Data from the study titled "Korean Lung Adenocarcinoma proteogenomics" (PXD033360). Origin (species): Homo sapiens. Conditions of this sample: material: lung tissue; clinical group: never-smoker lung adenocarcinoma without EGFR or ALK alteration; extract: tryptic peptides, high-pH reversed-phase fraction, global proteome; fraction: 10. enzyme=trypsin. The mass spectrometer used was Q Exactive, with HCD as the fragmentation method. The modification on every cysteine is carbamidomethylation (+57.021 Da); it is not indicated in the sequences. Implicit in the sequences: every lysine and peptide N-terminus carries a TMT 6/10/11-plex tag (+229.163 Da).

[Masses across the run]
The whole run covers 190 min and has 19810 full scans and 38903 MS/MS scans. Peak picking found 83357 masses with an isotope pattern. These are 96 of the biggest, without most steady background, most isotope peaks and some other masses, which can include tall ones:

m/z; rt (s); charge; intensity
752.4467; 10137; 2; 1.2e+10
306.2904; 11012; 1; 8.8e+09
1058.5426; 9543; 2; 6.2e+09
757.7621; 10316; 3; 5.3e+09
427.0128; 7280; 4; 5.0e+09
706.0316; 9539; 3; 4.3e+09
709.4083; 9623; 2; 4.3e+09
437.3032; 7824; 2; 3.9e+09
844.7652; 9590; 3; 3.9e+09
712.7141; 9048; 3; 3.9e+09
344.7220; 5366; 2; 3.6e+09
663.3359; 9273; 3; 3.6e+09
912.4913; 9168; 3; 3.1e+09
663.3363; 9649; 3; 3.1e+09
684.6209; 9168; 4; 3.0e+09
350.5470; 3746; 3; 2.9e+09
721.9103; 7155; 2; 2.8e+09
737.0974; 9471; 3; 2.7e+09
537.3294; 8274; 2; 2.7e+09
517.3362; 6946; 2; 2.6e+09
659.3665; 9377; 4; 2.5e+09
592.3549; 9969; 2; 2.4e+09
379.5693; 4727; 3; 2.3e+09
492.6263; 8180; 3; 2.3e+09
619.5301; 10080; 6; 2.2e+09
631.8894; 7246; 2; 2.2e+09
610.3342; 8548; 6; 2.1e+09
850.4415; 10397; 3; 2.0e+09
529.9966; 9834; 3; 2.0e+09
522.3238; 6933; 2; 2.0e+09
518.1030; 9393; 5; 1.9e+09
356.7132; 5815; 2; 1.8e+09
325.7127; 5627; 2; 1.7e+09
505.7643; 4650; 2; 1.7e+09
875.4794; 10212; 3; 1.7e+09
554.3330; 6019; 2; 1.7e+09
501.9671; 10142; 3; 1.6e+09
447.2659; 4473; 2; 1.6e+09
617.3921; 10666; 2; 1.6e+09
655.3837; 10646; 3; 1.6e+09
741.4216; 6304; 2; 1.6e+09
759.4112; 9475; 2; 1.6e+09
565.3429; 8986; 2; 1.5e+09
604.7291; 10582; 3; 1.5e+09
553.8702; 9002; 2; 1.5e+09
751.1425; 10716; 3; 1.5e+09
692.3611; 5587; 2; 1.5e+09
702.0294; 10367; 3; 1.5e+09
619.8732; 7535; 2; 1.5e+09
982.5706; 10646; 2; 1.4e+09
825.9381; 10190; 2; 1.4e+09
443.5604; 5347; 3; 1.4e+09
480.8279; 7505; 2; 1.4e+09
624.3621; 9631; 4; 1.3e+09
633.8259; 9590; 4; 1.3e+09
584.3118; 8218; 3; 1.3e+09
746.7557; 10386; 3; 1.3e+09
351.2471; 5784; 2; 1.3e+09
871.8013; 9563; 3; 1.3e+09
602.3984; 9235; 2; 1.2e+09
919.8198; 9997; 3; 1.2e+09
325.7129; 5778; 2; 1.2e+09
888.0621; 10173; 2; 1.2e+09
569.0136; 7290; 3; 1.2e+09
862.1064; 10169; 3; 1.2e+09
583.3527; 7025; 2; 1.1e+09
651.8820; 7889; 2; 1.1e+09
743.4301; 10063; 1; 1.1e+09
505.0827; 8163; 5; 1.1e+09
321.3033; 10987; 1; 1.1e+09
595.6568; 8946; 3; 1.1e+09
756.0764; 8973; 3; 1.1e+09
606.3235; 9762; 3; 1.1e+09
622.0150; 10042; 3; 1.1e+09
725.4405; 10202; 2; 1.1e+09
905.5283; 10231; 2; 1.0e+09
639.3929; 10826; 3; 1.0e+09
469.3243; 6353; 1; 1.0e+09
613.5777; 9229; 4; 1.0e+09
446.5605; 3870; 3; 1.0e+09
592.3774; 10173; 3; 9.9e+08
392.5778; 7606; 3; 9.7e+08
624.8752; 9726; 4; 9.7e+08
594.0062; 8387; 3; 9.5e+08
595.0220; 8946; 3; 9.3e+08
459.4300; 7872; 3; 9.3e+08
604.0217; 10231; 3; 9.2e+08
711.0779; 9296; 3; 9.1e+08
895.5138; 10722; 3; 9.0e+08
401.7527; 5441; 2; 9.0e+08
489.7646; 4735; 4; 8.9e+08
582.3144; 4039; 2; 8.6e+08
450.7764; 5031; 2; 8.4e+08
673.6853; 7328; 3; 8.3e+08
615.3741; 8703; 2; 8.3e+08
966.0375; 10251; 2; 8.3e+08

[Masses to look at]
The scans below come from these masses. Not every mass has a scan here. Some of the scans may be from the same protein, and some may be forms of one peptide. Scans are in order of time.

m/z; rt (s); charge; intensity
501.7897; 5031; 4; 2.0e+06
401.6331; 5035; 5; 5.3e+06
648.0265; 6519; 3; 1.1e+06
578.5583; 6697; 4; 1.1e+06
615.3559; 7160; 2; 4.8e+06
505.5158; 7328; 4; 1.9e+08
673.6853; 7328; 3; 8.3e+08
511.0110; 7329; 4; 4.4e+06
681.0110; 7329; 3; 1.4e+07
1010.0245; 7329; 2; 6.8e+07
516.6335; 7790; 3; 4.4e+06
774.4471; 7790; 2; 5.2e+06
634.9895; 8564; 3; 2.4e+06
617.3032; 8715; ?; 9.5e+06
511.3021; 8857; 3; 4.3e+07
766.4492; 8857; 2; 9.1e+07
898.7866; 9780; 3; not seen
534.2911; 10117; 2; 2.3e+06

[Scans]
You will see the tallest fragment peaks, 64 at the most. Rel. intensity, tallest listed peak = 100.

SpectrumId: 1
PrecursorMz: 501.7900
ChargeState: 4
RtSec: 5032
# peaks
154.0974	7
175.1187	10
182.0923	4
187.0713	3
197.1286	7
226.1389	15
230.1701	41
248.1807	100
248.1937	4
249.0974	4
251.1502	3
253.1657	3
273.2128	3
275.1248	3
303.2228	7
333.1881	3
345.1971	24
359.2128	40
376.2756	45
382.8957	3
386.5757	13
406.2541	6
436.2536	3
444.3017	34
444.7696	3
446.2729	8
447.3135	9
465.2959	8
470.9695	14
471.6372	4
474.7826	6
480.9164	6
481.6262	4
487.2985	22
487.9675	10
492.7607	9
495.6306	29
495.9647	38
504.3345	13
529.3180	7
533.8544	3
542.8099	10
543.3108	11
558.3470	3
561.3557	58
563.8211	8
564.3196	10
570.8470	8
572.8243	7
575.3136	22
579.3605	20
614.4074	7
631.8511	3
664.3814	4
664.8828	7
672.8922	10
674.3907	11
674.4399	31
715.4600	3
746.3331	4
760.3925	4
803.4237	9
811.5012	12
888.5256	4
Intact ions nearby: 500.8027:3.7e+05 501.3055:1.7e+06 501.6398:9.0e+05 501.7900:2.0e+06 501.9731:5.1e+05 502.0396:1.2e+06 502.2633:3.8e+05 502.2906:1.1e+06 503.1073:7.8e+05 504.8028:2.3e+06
Assignments: 376.2756 (y1) | 447.3135 (y2) | 504.3345 (y3) | 561.3557 (y4) | 674.4399 (y5) | 811.5012 (y6) | 406.2541 (y6^2) | 474.7826 (y7^2) | 444.3017 (b2) | 614.4074 (b4) | 230.1701 (tag ion)
Best match: LTIGEGQQHHLGGAK
Confidence: 99%
Other possibilities: none close
Protein: Fibrinogen gamma chain (FGG, P02679)

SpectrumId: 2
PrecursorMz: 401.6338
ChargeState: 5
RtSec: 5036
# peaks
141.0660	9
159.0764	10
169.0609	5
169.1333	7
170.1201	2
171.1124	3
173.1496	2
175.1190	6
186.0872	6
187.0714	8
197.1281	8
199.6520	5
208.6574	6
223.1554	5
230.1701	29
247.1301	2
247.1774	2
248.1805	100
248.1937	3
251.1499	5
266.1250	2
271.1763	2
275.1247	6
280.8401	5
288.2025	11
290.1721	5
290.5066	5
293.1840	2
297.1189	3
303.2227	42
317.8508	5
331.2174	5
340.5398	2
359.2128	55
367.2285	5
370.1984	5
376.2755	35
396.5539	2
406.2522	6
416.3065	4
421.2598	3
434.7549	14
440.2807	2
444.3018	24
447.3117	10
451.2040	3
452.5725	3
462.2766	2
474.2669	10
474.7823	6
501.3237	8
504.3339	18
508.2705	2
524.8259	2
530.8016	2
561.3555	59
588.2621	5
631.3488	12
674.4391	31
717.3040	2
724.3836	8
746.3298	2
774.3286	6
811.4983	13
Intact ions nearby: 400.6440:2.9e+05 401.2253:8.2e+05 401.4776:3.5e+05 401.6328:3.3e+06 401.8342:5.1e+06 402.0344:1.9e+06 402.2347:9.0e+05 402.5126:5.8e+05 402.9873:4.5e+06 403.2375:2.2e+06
Same neutral mass as scan 1, at another charge and at about the same time. Recurring here: scan 1's y1, y2, y3, y4, y5, y6, y6^2 and y7^2.
Assignments: 376.2755 (y1) | 447.3117 (y2) | 504.3339 (y3) | 561.3555 (y4) | 674.4391 (y5) | 811.4983 (y6) | 406.2522 (y6^2) | 474.7823 (y7^2) | 631.3488 (y10^2) | 724.3836 (y12^2) | 444.3018 (b2) | 416.3065 (a2) | 186.0872 (int(GGA)) | 451.2040 (int(GQQH)) | 230.1701 (tag ion)
Best match: LTIGEGQQHHLGGAK
Confidence: 99%
Other possibilities: none close
Protein: Fibrinogen gamma chain (FGG, P02679)

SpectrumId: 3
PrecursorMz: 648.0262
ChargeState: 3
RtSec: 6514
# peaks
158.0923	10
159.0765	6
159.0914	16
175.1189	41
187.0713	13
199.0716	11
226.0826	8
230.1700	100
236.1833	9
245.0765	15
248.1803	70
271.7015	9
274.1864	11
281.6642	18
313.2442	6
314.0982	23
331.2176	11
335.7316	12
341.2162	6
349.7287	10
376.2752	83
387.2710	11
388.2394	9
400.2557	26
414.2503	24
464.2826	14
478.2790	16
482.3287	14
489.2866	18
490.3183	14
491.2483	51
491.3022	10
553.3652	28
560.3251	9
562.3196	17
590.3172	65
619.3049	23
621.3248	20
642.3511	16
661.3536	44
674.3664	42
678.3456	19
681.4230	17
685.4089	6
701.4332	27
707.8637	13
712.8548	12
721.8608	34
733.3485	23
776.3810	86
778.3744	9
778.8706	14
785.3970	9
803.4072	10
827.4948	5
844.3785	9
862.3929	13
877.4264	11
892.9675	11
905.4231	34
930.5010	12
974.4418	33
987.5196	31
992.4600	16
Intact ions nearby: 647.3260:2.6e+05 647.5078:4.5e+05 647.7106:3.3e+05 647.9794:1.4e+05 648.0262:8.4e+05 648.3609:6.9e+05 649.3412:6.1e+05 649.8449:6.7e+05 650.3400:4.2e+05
Assignments: 175.1189 (y1) | 274.1864 (y2) | 387.2710 (y3) | 701.4332 (y6) | 930.5010 (y9) | 987.5196 (y10) | 349.7287 (b4^2) | 827.4948 (b5) | 414.2503 (b5^2) | 478.2790 (b6^2) | 621.3248 (b10^2) | 678.3456 (b11^2) | 721.8608 (b12^2) | 158.0923 (y1-17) | 482.3287 (b2-17) | 553.3652 (b3-17) | 681.4230 (b4-17) | 341.2162 (b4-17^2) | 712.8548 (b12-18^2) | 642.3511 (precursor-17^3) | 230.1700 (tag ion)
Best match: RLAQEQGGGDNSLLVR
Confidence: 99%
Other possibilities: none close
Protein: Vacuolar protein sorting-associated protein 51 homolog (VPS51, Q9UID3)

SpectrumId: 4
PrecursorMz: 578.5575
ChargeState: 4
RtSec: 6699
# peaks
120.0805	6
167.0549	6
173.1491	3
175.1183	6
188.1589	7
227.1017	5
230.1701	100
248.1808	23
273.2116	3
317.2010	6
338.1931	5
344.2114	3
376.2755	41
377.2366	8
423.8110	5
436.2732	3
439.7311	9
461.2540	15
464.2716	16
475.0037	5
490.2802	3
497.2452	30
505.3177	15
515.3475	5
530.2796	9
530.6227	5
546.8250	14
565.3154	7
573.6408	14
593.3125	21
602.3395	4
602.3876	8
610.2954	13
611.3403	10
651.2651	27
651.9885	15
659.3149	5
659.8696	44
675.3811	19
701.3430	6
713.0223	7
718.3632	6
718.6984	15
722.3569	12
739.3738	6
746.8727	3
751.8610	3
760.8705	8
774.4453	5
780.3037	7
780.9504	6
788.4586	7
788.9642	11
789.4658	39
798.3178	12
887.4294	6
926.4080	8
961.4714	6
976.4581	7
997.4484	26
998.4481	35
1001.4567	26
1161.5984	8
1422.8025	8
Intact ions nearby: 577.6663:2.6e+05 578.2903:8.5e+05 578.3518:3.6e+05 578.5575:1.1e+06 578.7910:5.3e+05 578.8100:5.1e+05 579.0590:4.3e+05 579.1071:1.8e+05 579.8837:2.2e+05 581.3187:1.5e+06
Assignments: 376.2755 (y1) | 490.2802 (y6^2) | 546.8250 (y7^2) | 611.3403 (y8^2) | 659.8696 (y9^2) | 530.6227 (y11^3) | 573.6408 (y12^3) | 377.2366 (b1) | 464.2716 (b2) | 593.3125 (b3) | 722.3569 (b4) | 439.7311 (b5^2) | 497.2452 (b6^2) | 610.2954 (b8^2) | 760.8705 (b11^2) | 515.3475 (y2-17) | 675.3811 (y3-17) | 338.1931 (y3-17^2) | 774.4453 (y4-17) | 602.3395 (y8-18^2) | 976.4581 (b6-17) | 701.3430 (b10-18^2) | 751.8610 (b11-18^2) | 436.2732 (a2) | 565.3154 (a3) | 120.0805 (F immonium) | 230.1701 (tag ion)
Best match: FSEERDPELSTVCRK
Confidence: 99%
Other possibilities: none close
Protein: tRNA-uridine aminocarboxypropyltransferase 2 (DTWD2, Q8NBA8)

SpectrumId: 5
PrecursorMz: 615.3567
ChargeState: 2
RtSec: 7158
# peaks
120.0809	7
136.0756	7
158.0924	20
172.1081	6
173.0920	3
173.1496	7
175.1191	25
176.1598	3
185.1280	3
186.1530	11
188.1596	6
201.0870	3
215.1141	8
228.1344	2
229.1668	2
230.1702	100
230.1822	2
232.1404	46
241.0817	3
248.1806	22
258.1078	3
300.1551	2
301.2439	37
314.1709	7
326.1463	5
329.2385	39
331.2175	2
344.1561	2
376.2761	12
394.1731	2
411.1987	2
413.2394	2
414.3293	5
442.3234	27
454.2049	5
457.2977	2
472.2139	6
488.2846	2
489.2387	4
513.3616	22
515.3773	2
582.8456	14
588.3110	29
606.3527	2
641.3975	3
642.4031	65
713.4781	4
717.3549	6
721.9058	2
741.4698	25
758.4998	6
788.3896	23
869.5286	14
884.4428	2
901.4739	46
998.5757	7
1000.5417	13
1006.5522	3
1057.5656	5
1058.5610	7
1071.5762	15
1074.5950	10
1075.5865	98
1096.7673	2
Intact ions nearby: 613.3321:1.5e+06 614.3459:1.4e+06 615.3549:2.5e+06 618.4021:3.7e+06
Assignments: 175.1191 (y1) | 232.1404 (y2) | 489.2387 (y4) | 588.3110 (y5) | 717.3549 (y6) | 788.3896 (y7) | 901.4739 (y8) | 329.2385 (b1) | 442.3234 (b2) | 513.3616 (b3) | 642.4031 (b4) | 741.4698 (b5) | 869.5286 (b6) | 998.5757 (b7) | 158.0924 (y1-17) | 215.1141 (y2-17) | 344.1561 (y3-17) | 472.2139 (y4-17) | 884.4428 (y8-17) | 301.2439 (a1) | 414.3293 (a2) | 713.4781 (a5) | 606.3527 (precursor-18^2) | 173.0920 (int(AE-28)) | 185.1280 (int(LA)) | 201.0870 (int(AE)) | 228.1344 (int(VQ)) | 258.1078 (int(QE)) | 300.1551 (int(AEV)) | 314.1709 (int(LAE)) | 413.2394 (int(LAEV)) | 230.1702 (tag ion)
Best match: VLAEVQEGR
Confidence: 99%
Other possibilities: none close
Protein: Retinoic acid receptor responder protein 1 (RARRES1, P49788)

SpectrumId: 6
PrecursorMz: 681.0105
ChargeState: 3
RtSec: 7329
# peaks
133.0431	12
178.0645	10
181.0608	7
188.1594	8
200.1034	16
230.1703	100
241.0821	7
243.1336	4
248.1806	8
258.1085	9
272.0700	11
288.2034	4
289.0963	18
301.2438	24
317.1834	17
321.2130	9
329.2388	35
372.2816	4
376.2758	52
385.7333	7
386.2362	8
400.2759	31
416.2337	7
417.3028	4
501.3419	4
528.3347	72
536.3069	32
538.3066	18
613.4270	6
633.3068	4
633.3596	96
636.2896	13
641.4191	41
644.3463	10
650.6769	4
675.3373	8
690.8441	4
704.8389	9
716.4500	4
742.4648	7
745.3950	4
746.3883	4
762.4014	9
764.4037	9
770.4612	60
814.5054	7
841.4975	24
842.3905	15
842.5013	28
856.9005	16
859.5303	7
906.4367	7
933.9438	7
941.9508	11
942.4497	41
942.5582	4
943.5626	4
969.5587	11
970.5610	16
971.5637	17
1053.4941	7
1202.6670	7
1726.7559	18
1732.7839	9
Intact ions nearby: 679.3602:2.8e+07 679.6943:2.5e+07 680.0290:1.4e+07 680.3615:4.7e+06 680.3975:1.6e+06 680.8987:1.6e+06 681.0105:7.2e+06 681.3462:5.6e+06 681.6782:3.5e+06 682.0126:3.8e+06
Assignments: 376.2758 (y1) | 536.3069 (y2) | 633.3596 (y3) | 317.1834 (y3^2) | 636.2896 (y8^2) | 856.9005 (y12^2) | 329.2388 (b1) | 400.2759 (b2) | 528.3347 (b3) | 641.4191 (b4) | 770.4612 (b5) | 841.4975 (b6) | 969.5587 (b7) | 301.2438 (a1) | 372.2816 (a2) | 613.4270 (a4) | 742.4648 (a5) | 675.3373 (precursor-17^3) | 200.1034 (int(AQ)) | 243.1336 (int(LE)) | 289.0963 (int(QC)) | 133.0431 (C(cam) immonium) | 230.1703 (tag ion)
Best match: VAQLEAQCQEPCK with a sodium ion in place of a proton (+21.982 Da); the site is not settled
Confidence: 90%
Other possibilities: none close
Protein: Fibrinogen gamma chain (FGG, P02679)

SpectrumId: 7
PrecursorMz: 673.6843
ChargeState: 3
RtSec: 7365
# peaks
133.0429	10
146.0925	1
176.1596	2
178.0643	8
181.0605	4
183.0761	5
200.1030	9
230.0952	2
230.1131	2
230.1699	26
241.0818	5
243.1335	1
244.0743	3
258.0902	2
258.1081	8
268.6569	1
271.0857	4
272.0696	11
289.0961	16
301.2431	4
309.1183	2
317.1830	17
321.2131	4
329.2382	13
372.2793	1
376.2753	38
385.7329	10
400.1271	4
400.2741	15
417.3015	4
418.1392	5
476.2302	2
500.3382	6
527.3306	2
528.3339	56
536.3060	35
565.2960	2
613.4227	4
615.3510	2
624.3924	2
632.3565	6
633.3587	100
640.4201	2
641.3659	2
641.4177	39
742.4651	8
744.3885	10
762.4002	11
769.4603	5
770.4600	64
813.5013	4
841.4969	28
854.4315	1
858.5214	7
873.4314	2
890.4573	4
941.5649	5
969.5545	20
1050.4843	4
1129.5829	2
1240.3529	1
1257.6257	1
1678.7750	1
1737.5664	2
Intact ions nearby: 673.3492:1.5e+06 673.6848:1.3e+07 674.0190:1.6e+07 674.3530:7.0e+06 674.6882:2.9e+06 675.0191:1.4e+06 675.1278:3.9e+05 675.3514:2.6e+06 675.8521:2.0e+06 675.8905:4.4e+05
Compared with scan 6, this peptide measures about 21.98 Da lighter. The peaks in common include scan 6's b4, b5, b6, b7, y1, y2, y3 and y3^2.
Assignments: 376.2753 (y1) | 536.3060 (y2) | 268.6569 (y2^2) | 633.3587 (y3) | 317.1830 (y3^2) | 762.4002 (y4) | 890.4573 (y5) | 1050.4843 (y6) | 329.2382 (b1) | 400.2741 (b2) | 528.3339 (b3) | 641.4177 (b4) | 770.4600 (b5) | 841.4969 (b6) | 969.5545 (b7) | 1129.5829 (b8) | 615.3510 (y3-18) | 744.3885 (y4-18) | 873.4314 (y5-17) | 624.3924 (b4-17) | 301.2431 (a1) | 372.2793 (a2) | 500.3382 (a3) | 613.4227 (a4) | 742.4651 (a5) | 813.5013 (a6) | 941.5649 (a7) | 200.1030 (int(AQ)) | 230.0952 (int(PC-28)) | 230.1131 (int(QE-28)) | 243.1335 (int(LE)) | 258.0902 (int(PC)) | 258.1081 (int(QE)) | 289.0961 (int(QC)) | 400.1271 (int(CQE-18)) | 418.1392 (int(CQE)) | 133.0429 (C(cam) immonium) | 230.1699 (tag ion)
Best match: VAQLEAQCQEPCK
Confidence: 99%
Other possibilities: none close
Protein: Fibrinogen gamma chain (FGG, P02679)

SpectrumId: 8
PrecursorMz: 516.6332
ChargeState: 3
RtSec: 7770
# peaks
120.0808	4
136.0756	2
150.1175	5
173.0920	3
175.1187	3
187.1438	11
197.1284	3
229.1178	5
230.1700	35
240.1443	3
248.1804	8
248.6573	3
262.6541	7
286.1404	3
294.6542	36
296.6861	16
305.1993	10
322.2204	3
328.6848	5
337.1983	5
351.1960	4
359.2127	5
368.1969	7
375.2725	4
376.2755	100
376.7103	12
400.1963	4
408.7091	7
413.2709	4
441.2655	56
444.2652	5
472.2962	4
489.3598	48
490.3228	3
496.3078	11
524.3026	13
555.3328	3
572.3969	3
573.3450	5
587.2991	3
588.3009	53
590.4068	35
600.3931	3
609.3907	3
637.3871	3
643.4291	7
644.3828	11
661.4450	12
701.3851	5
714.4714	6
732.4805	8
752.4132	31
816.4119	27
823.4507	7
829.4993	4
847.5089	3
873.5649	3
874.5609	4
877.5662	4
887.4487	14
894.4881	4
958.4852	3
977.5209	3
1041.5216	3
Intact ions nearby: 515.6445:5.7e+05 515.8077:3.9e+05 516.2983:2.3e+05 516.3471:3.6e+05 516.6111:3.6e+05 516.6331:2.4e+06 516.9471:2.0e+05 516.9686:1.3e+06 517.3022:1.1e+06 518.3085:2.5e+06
Assignments: 376.2755 (y1) | 489.3598 (y2) | 590.4068 (y3) | 661.4450 (y4) | 732.4805 (y5) | 847.5089 (y6) | 441.2655 (b2) | 588.3009 (b3) | 701.3851 (b4) | 816.4119 (b5) | 887.4487 (b6) | 958.4852 (b7) | 572.3969 (y3-18) | 643.4291 (y4-18) | 322.2204 (y4-18^2) | 714.4714 (y5-18) | 829.4993 (y6-18) | 524.3026 (b3-64) | 637.3871 (b4-64) | 752.4132 (b5-64) | 823.4507 (b6-64) | 894.4881 (b7-64) | 1041.5216 (b8-18) | 413.2709 (a2) | 173.0920 (int(AT)) | 229.1178 (int(ID)) | 230.1700 (tag ion)
Best match: PNM[Oxidation]IDAATLK
Confidence: 99%
Other possibilities: none close
Protein: Fibrinogen gamma chain (FGG, P02679)

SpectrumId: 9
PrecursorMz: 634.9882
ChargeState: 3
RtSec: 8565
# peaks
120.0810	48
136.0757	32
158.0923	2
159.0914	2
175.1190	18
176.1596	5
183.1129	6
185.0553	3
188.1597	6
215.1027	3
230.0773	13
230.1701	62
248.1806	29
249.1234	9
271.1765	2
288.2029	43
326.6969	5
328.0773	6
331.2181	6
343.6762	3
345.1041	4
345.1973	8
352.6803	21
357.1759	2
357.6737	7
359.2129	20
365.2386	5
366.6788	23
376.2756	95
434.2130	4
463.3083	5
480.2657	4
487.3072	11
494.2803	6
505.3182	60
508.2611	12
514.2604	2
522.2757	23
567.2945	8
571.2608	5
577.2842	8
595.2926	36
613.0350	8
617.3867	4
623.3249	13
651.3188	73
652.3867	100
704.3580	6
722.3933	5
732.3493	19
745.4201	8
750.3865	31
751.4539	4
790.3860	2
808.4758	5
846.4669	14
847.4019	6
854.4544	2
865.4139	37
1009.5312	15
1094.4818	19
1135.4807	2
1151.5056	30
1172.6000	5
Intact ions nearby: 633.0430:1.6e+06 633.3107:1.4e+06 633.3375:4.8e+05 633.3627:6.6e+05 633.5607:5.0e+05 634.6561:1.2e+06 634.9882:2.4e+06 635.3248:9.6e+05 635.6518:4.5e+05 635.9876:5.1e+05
Assignments: 376.2756 (y1) | 505.3182 (y2) | 652.3867 (y3) | 326.6969 (y3^2) | 751.4539 (y4) | 808.4758 (y5) | 359.2129 (b1) | 522.2757 (b2) | 651.3188 (b3) | 750.3865 (b4) | 865.4139 (b5) | 1094.4818 (b7) | 1151.5056 (b8) | 487.3072 (y2-18) | 847.4019 (b5-18) | 331.2181 (a1) | 494.2803 (a2) | 623.3249 (a3) | 722.3933 (a4) | 215.1027 (int(VD)) | 230.0773 (int(DN)) | 345.1041 (int(DND)) | 120.0810 (F immonium) | 136.0757 (Y immonium) | 230.1701 (tag ion)
Best match: EYEVDNDGVFEK at M+1
Confidence: 99%
Other possibilities: none close
Protein: Cell cycle progression protein 1 (CCPG1, Q9ULG6)

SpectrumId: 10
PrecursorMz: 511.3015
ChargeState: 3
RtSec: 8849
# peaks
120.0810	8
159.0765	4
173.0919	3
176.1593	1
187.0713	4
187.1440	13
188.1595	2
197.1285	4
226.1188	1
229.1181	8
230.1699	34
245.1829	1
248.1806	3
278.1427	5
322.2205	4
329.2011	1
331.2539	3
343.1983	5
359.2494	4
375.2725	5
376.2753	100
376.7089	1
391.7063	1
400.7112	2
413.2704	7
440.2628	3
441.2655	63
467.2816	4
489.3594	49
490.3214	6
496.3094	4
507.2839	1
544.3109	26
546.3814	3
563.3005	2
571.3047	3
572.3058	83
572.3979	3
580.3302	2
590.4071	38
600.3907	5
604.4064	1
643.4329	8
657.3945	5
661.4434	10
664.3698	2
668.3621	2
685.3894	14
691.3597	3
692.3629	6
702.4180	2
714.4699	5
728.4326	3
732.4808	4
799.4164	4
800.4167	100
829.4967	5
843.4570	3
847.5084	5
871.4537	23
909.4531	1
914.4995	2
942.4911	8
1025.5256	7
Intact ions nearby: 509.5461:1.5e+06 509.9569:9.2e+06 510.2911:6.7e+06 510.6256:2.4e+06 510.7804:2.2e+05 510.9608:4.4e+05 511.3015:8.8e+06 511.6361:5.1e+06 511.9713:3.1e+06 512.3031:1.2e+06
Compared with scan 8, the neutral mass is about 16.00 Da lighter. The peaks in common include that scan's b2, y1, y2, y3, y4, y5 and y6. Moved by the same mass: scan 8's b3 to 572.3058, b4 to 685.3894, b5 to 800.4167, b6 to 871.4537, b7 to 942.4911.
Assignments: 376.2753 (y1) | 489.3594 (y2) | 245.1829 (y2^2) | 590.4071 (y3) | 661.4434 (y4) | 732.4808 (y5) | 847.5084 (y6) | 441.2655 (b2) | 572.3058 (b3) | 685.3894 (b4) | 800.4167 (b5) | 871.4537 (b6) | 942.4911 (b7) | 359.2494 (y1-17) | 572.3979 (y3-18) | 643.4329 (y4-18) | 322.2205 (y4-18^2) | 714.4699 (y5-18) | 829.4967 (y6-18) | 668.3621 (b4-17) | 1025.5256 (b8-18) | 413.2704 (a2) | 544.3109 (a3) | 657.3945 (a4) | 843.4570 (a6) | 914.4995 (a7) | 159.0765 (int(DA-28)) | 173.0919 (int(AT)) | 187.0713 (int(DA)) | 229.1181 (int(ID)) | 230.1699 (tag ion)
Best match: PNMIDAATLK
Confidence: 99%
Other possibilities: none close
Protein: Fibrinogen gamma chain (FGG, P02679)

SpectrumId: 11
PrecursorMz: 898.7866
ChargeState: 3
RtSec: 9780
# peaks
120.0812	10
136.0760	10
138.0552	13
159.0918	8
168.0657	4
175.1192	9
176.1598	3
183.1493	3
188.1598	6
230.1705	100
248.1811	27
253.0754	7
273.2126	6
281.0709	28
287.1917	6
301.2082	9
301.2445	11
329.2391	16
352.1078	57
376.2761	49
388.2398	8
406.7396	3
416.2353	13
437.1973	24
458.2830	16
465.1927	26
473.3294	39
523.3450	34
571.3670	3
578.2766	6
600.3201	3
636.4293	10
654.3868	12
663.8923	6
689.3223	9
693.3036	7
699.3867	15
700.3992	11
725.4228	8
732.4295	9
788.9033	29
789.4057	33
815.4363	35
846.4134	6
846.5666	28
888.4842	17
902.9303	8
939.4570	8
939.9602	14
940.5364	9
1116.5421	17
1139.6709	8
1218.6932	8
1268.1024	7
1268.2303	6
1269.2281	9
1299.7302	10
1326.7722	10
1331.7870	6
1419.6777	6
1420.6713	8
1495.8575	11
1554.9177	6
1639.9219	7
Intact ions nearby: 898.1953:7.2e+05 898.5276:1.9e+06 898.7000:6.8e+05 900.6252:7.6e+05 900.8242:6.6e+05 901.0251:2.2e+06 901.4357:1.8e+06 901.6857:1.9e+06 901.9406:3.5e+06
Assignments: 376.2761 (y1) | 523.3450 (y2) | 654.3868 (y3) | 725.4228 (y4) | 888.4842 (y5) | 788.9033 (y12^2) | 846.4134 (y13^2) | 939.4570 (y14^2) | 329.2391 (b1) | 458.2830 (b2) | 571.3670 (b3) | 815.4363 (b5) | 1116.5421 (b7) | 902.9303 (b14^2) | 301.2445 (a1) | 120.0812 (F immonium) | 136.0760 (Y immonium) | 159.0918 (W immonium) | 230.1705 (tag ion) | 789.4057 (y12^2 iso1) | 939.9602 (y14^2 iso1)
Best match: VELEDWN[Deamidated]GRTSTADYAMFK at M+2
Confidence: 90%
Other possibilities: none close
Protein: Fibrinogen gamma chain (FGG, P02679)

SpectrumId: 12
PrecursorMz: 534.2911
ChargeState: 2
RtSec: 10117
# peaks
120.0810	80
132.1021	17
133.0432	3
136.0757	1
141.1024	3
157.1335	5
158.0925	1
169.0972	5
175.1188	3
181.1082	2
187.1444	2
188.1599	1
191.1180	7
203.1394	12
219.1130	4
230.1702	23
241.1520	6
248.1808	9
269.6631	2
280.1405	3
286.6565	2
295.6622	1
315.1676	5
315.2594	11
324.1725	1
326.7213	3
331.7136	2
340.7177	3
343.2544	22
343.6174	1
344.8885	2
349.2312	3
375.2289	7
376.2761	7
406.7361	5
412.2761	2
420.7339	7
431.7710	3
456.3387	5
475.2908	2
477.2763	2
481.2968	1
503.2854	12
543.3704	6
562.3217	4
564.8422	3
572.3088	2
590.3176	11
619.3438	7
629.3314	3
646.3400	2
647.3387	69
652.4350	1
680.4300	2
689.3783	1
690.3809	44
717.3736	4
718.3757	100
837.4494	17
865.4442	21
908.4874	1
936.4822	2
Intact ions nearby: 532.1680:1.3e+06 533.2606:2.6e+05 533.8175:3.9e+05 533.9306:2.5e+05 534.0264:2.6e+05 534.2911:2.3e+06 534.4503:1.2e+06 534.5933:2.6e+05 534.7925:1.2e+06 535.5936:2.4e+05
Assignments: 132.1021 (y1) | 203.1394 (y2) | 343.2544 (b1) | 503.2854 (b2) | 590.3176 (b3) | 647.3387 (b4) | 718.3757 (b5) | 865.4442 (b6) | 936.4822 (b7) | 572.3088 (b3-18) | 629.3314 (b4-18) | 315.2594 (a1) | 475.2908 (a2) | 562.3217 (a3) | 619.3438 (a4) | 690.3809 (a5) | 837.4494 (a6) | 908.4874 (a7) | 191.1180 (int(AF-28)) | 219.1130 (int(AF)) | 120.0810 (F immonium) | 133.0432 (C(cam) immonium) | 230.1702 (tag ion)
Best match: ICSGAFAL
Confidence: 99%
Other possibilities: none close
Protein: Long-chain fatty acid transport protein 1 (SLC27A1, Q6PCB7)

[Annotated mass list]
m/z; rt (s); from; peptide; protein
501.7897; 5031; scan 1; LTIGEGQQHHLGGAK; FGG
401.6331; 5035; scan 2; LTIGEGQQHHLGGAK; FGG
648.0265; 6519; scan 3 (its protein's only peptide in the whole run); RLAQEQGGGDNSLLVR; VPS51 (rests on one peptide)
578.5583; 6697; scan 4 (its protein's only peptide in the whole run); FSEERDPELSTVCRK; DTWD2 (rests on one peptide)
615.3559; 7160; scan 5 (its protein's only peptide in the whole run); VLAEVQEGR; RARRES1 (rests on one peptide)
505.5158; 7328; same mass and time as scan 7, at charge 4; VAQLEAQCQEPCK; FGG
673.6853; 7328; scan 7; VAQLEAQCQEPCK; FGG
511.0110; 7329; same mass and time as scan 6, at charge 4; VAQLEAQCQEPCK plus a sodium ion in place of a proton (+21.982 Da), site not determined; FGG
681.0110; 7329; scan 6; VAQLEAQCQEPCK with a sodium ion in place of a proton (+21.982 Da); the site is not settled; FGG
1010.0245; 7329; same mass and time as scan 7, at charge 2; VAQLEAQCQEPCK; FGG
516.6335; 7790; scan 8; PNM[Oxidation]IDAATLK; FGG
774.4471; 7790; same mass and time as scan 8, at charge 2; PNM[Oxidation]IDAATLK; FGG
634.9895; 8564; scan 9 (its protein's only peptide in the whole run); EYEVDNDGVFEK at M+1; CCPG1 (rests on one peptide)
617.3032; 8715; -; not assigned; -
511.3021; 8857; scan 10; PNMIDAATLK; FGG
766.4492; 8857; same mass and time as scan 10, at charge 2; PNMIDAATLK; FGG
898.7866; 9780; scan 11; VELEDWN[Deamidated]GRTSTADYAMFK at M+2; FGG
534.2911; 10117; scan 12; ICSGAFAL; SLC27A1

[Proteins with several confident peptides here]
- Scans 1, 2, 6, 7, 8, 10 and 11: 4 peptides of Fibrinogen gamma chain (FGG, P02679). These scans cover residues 102-111, 154-166, 274-292 and 418-432 of its 453 residues.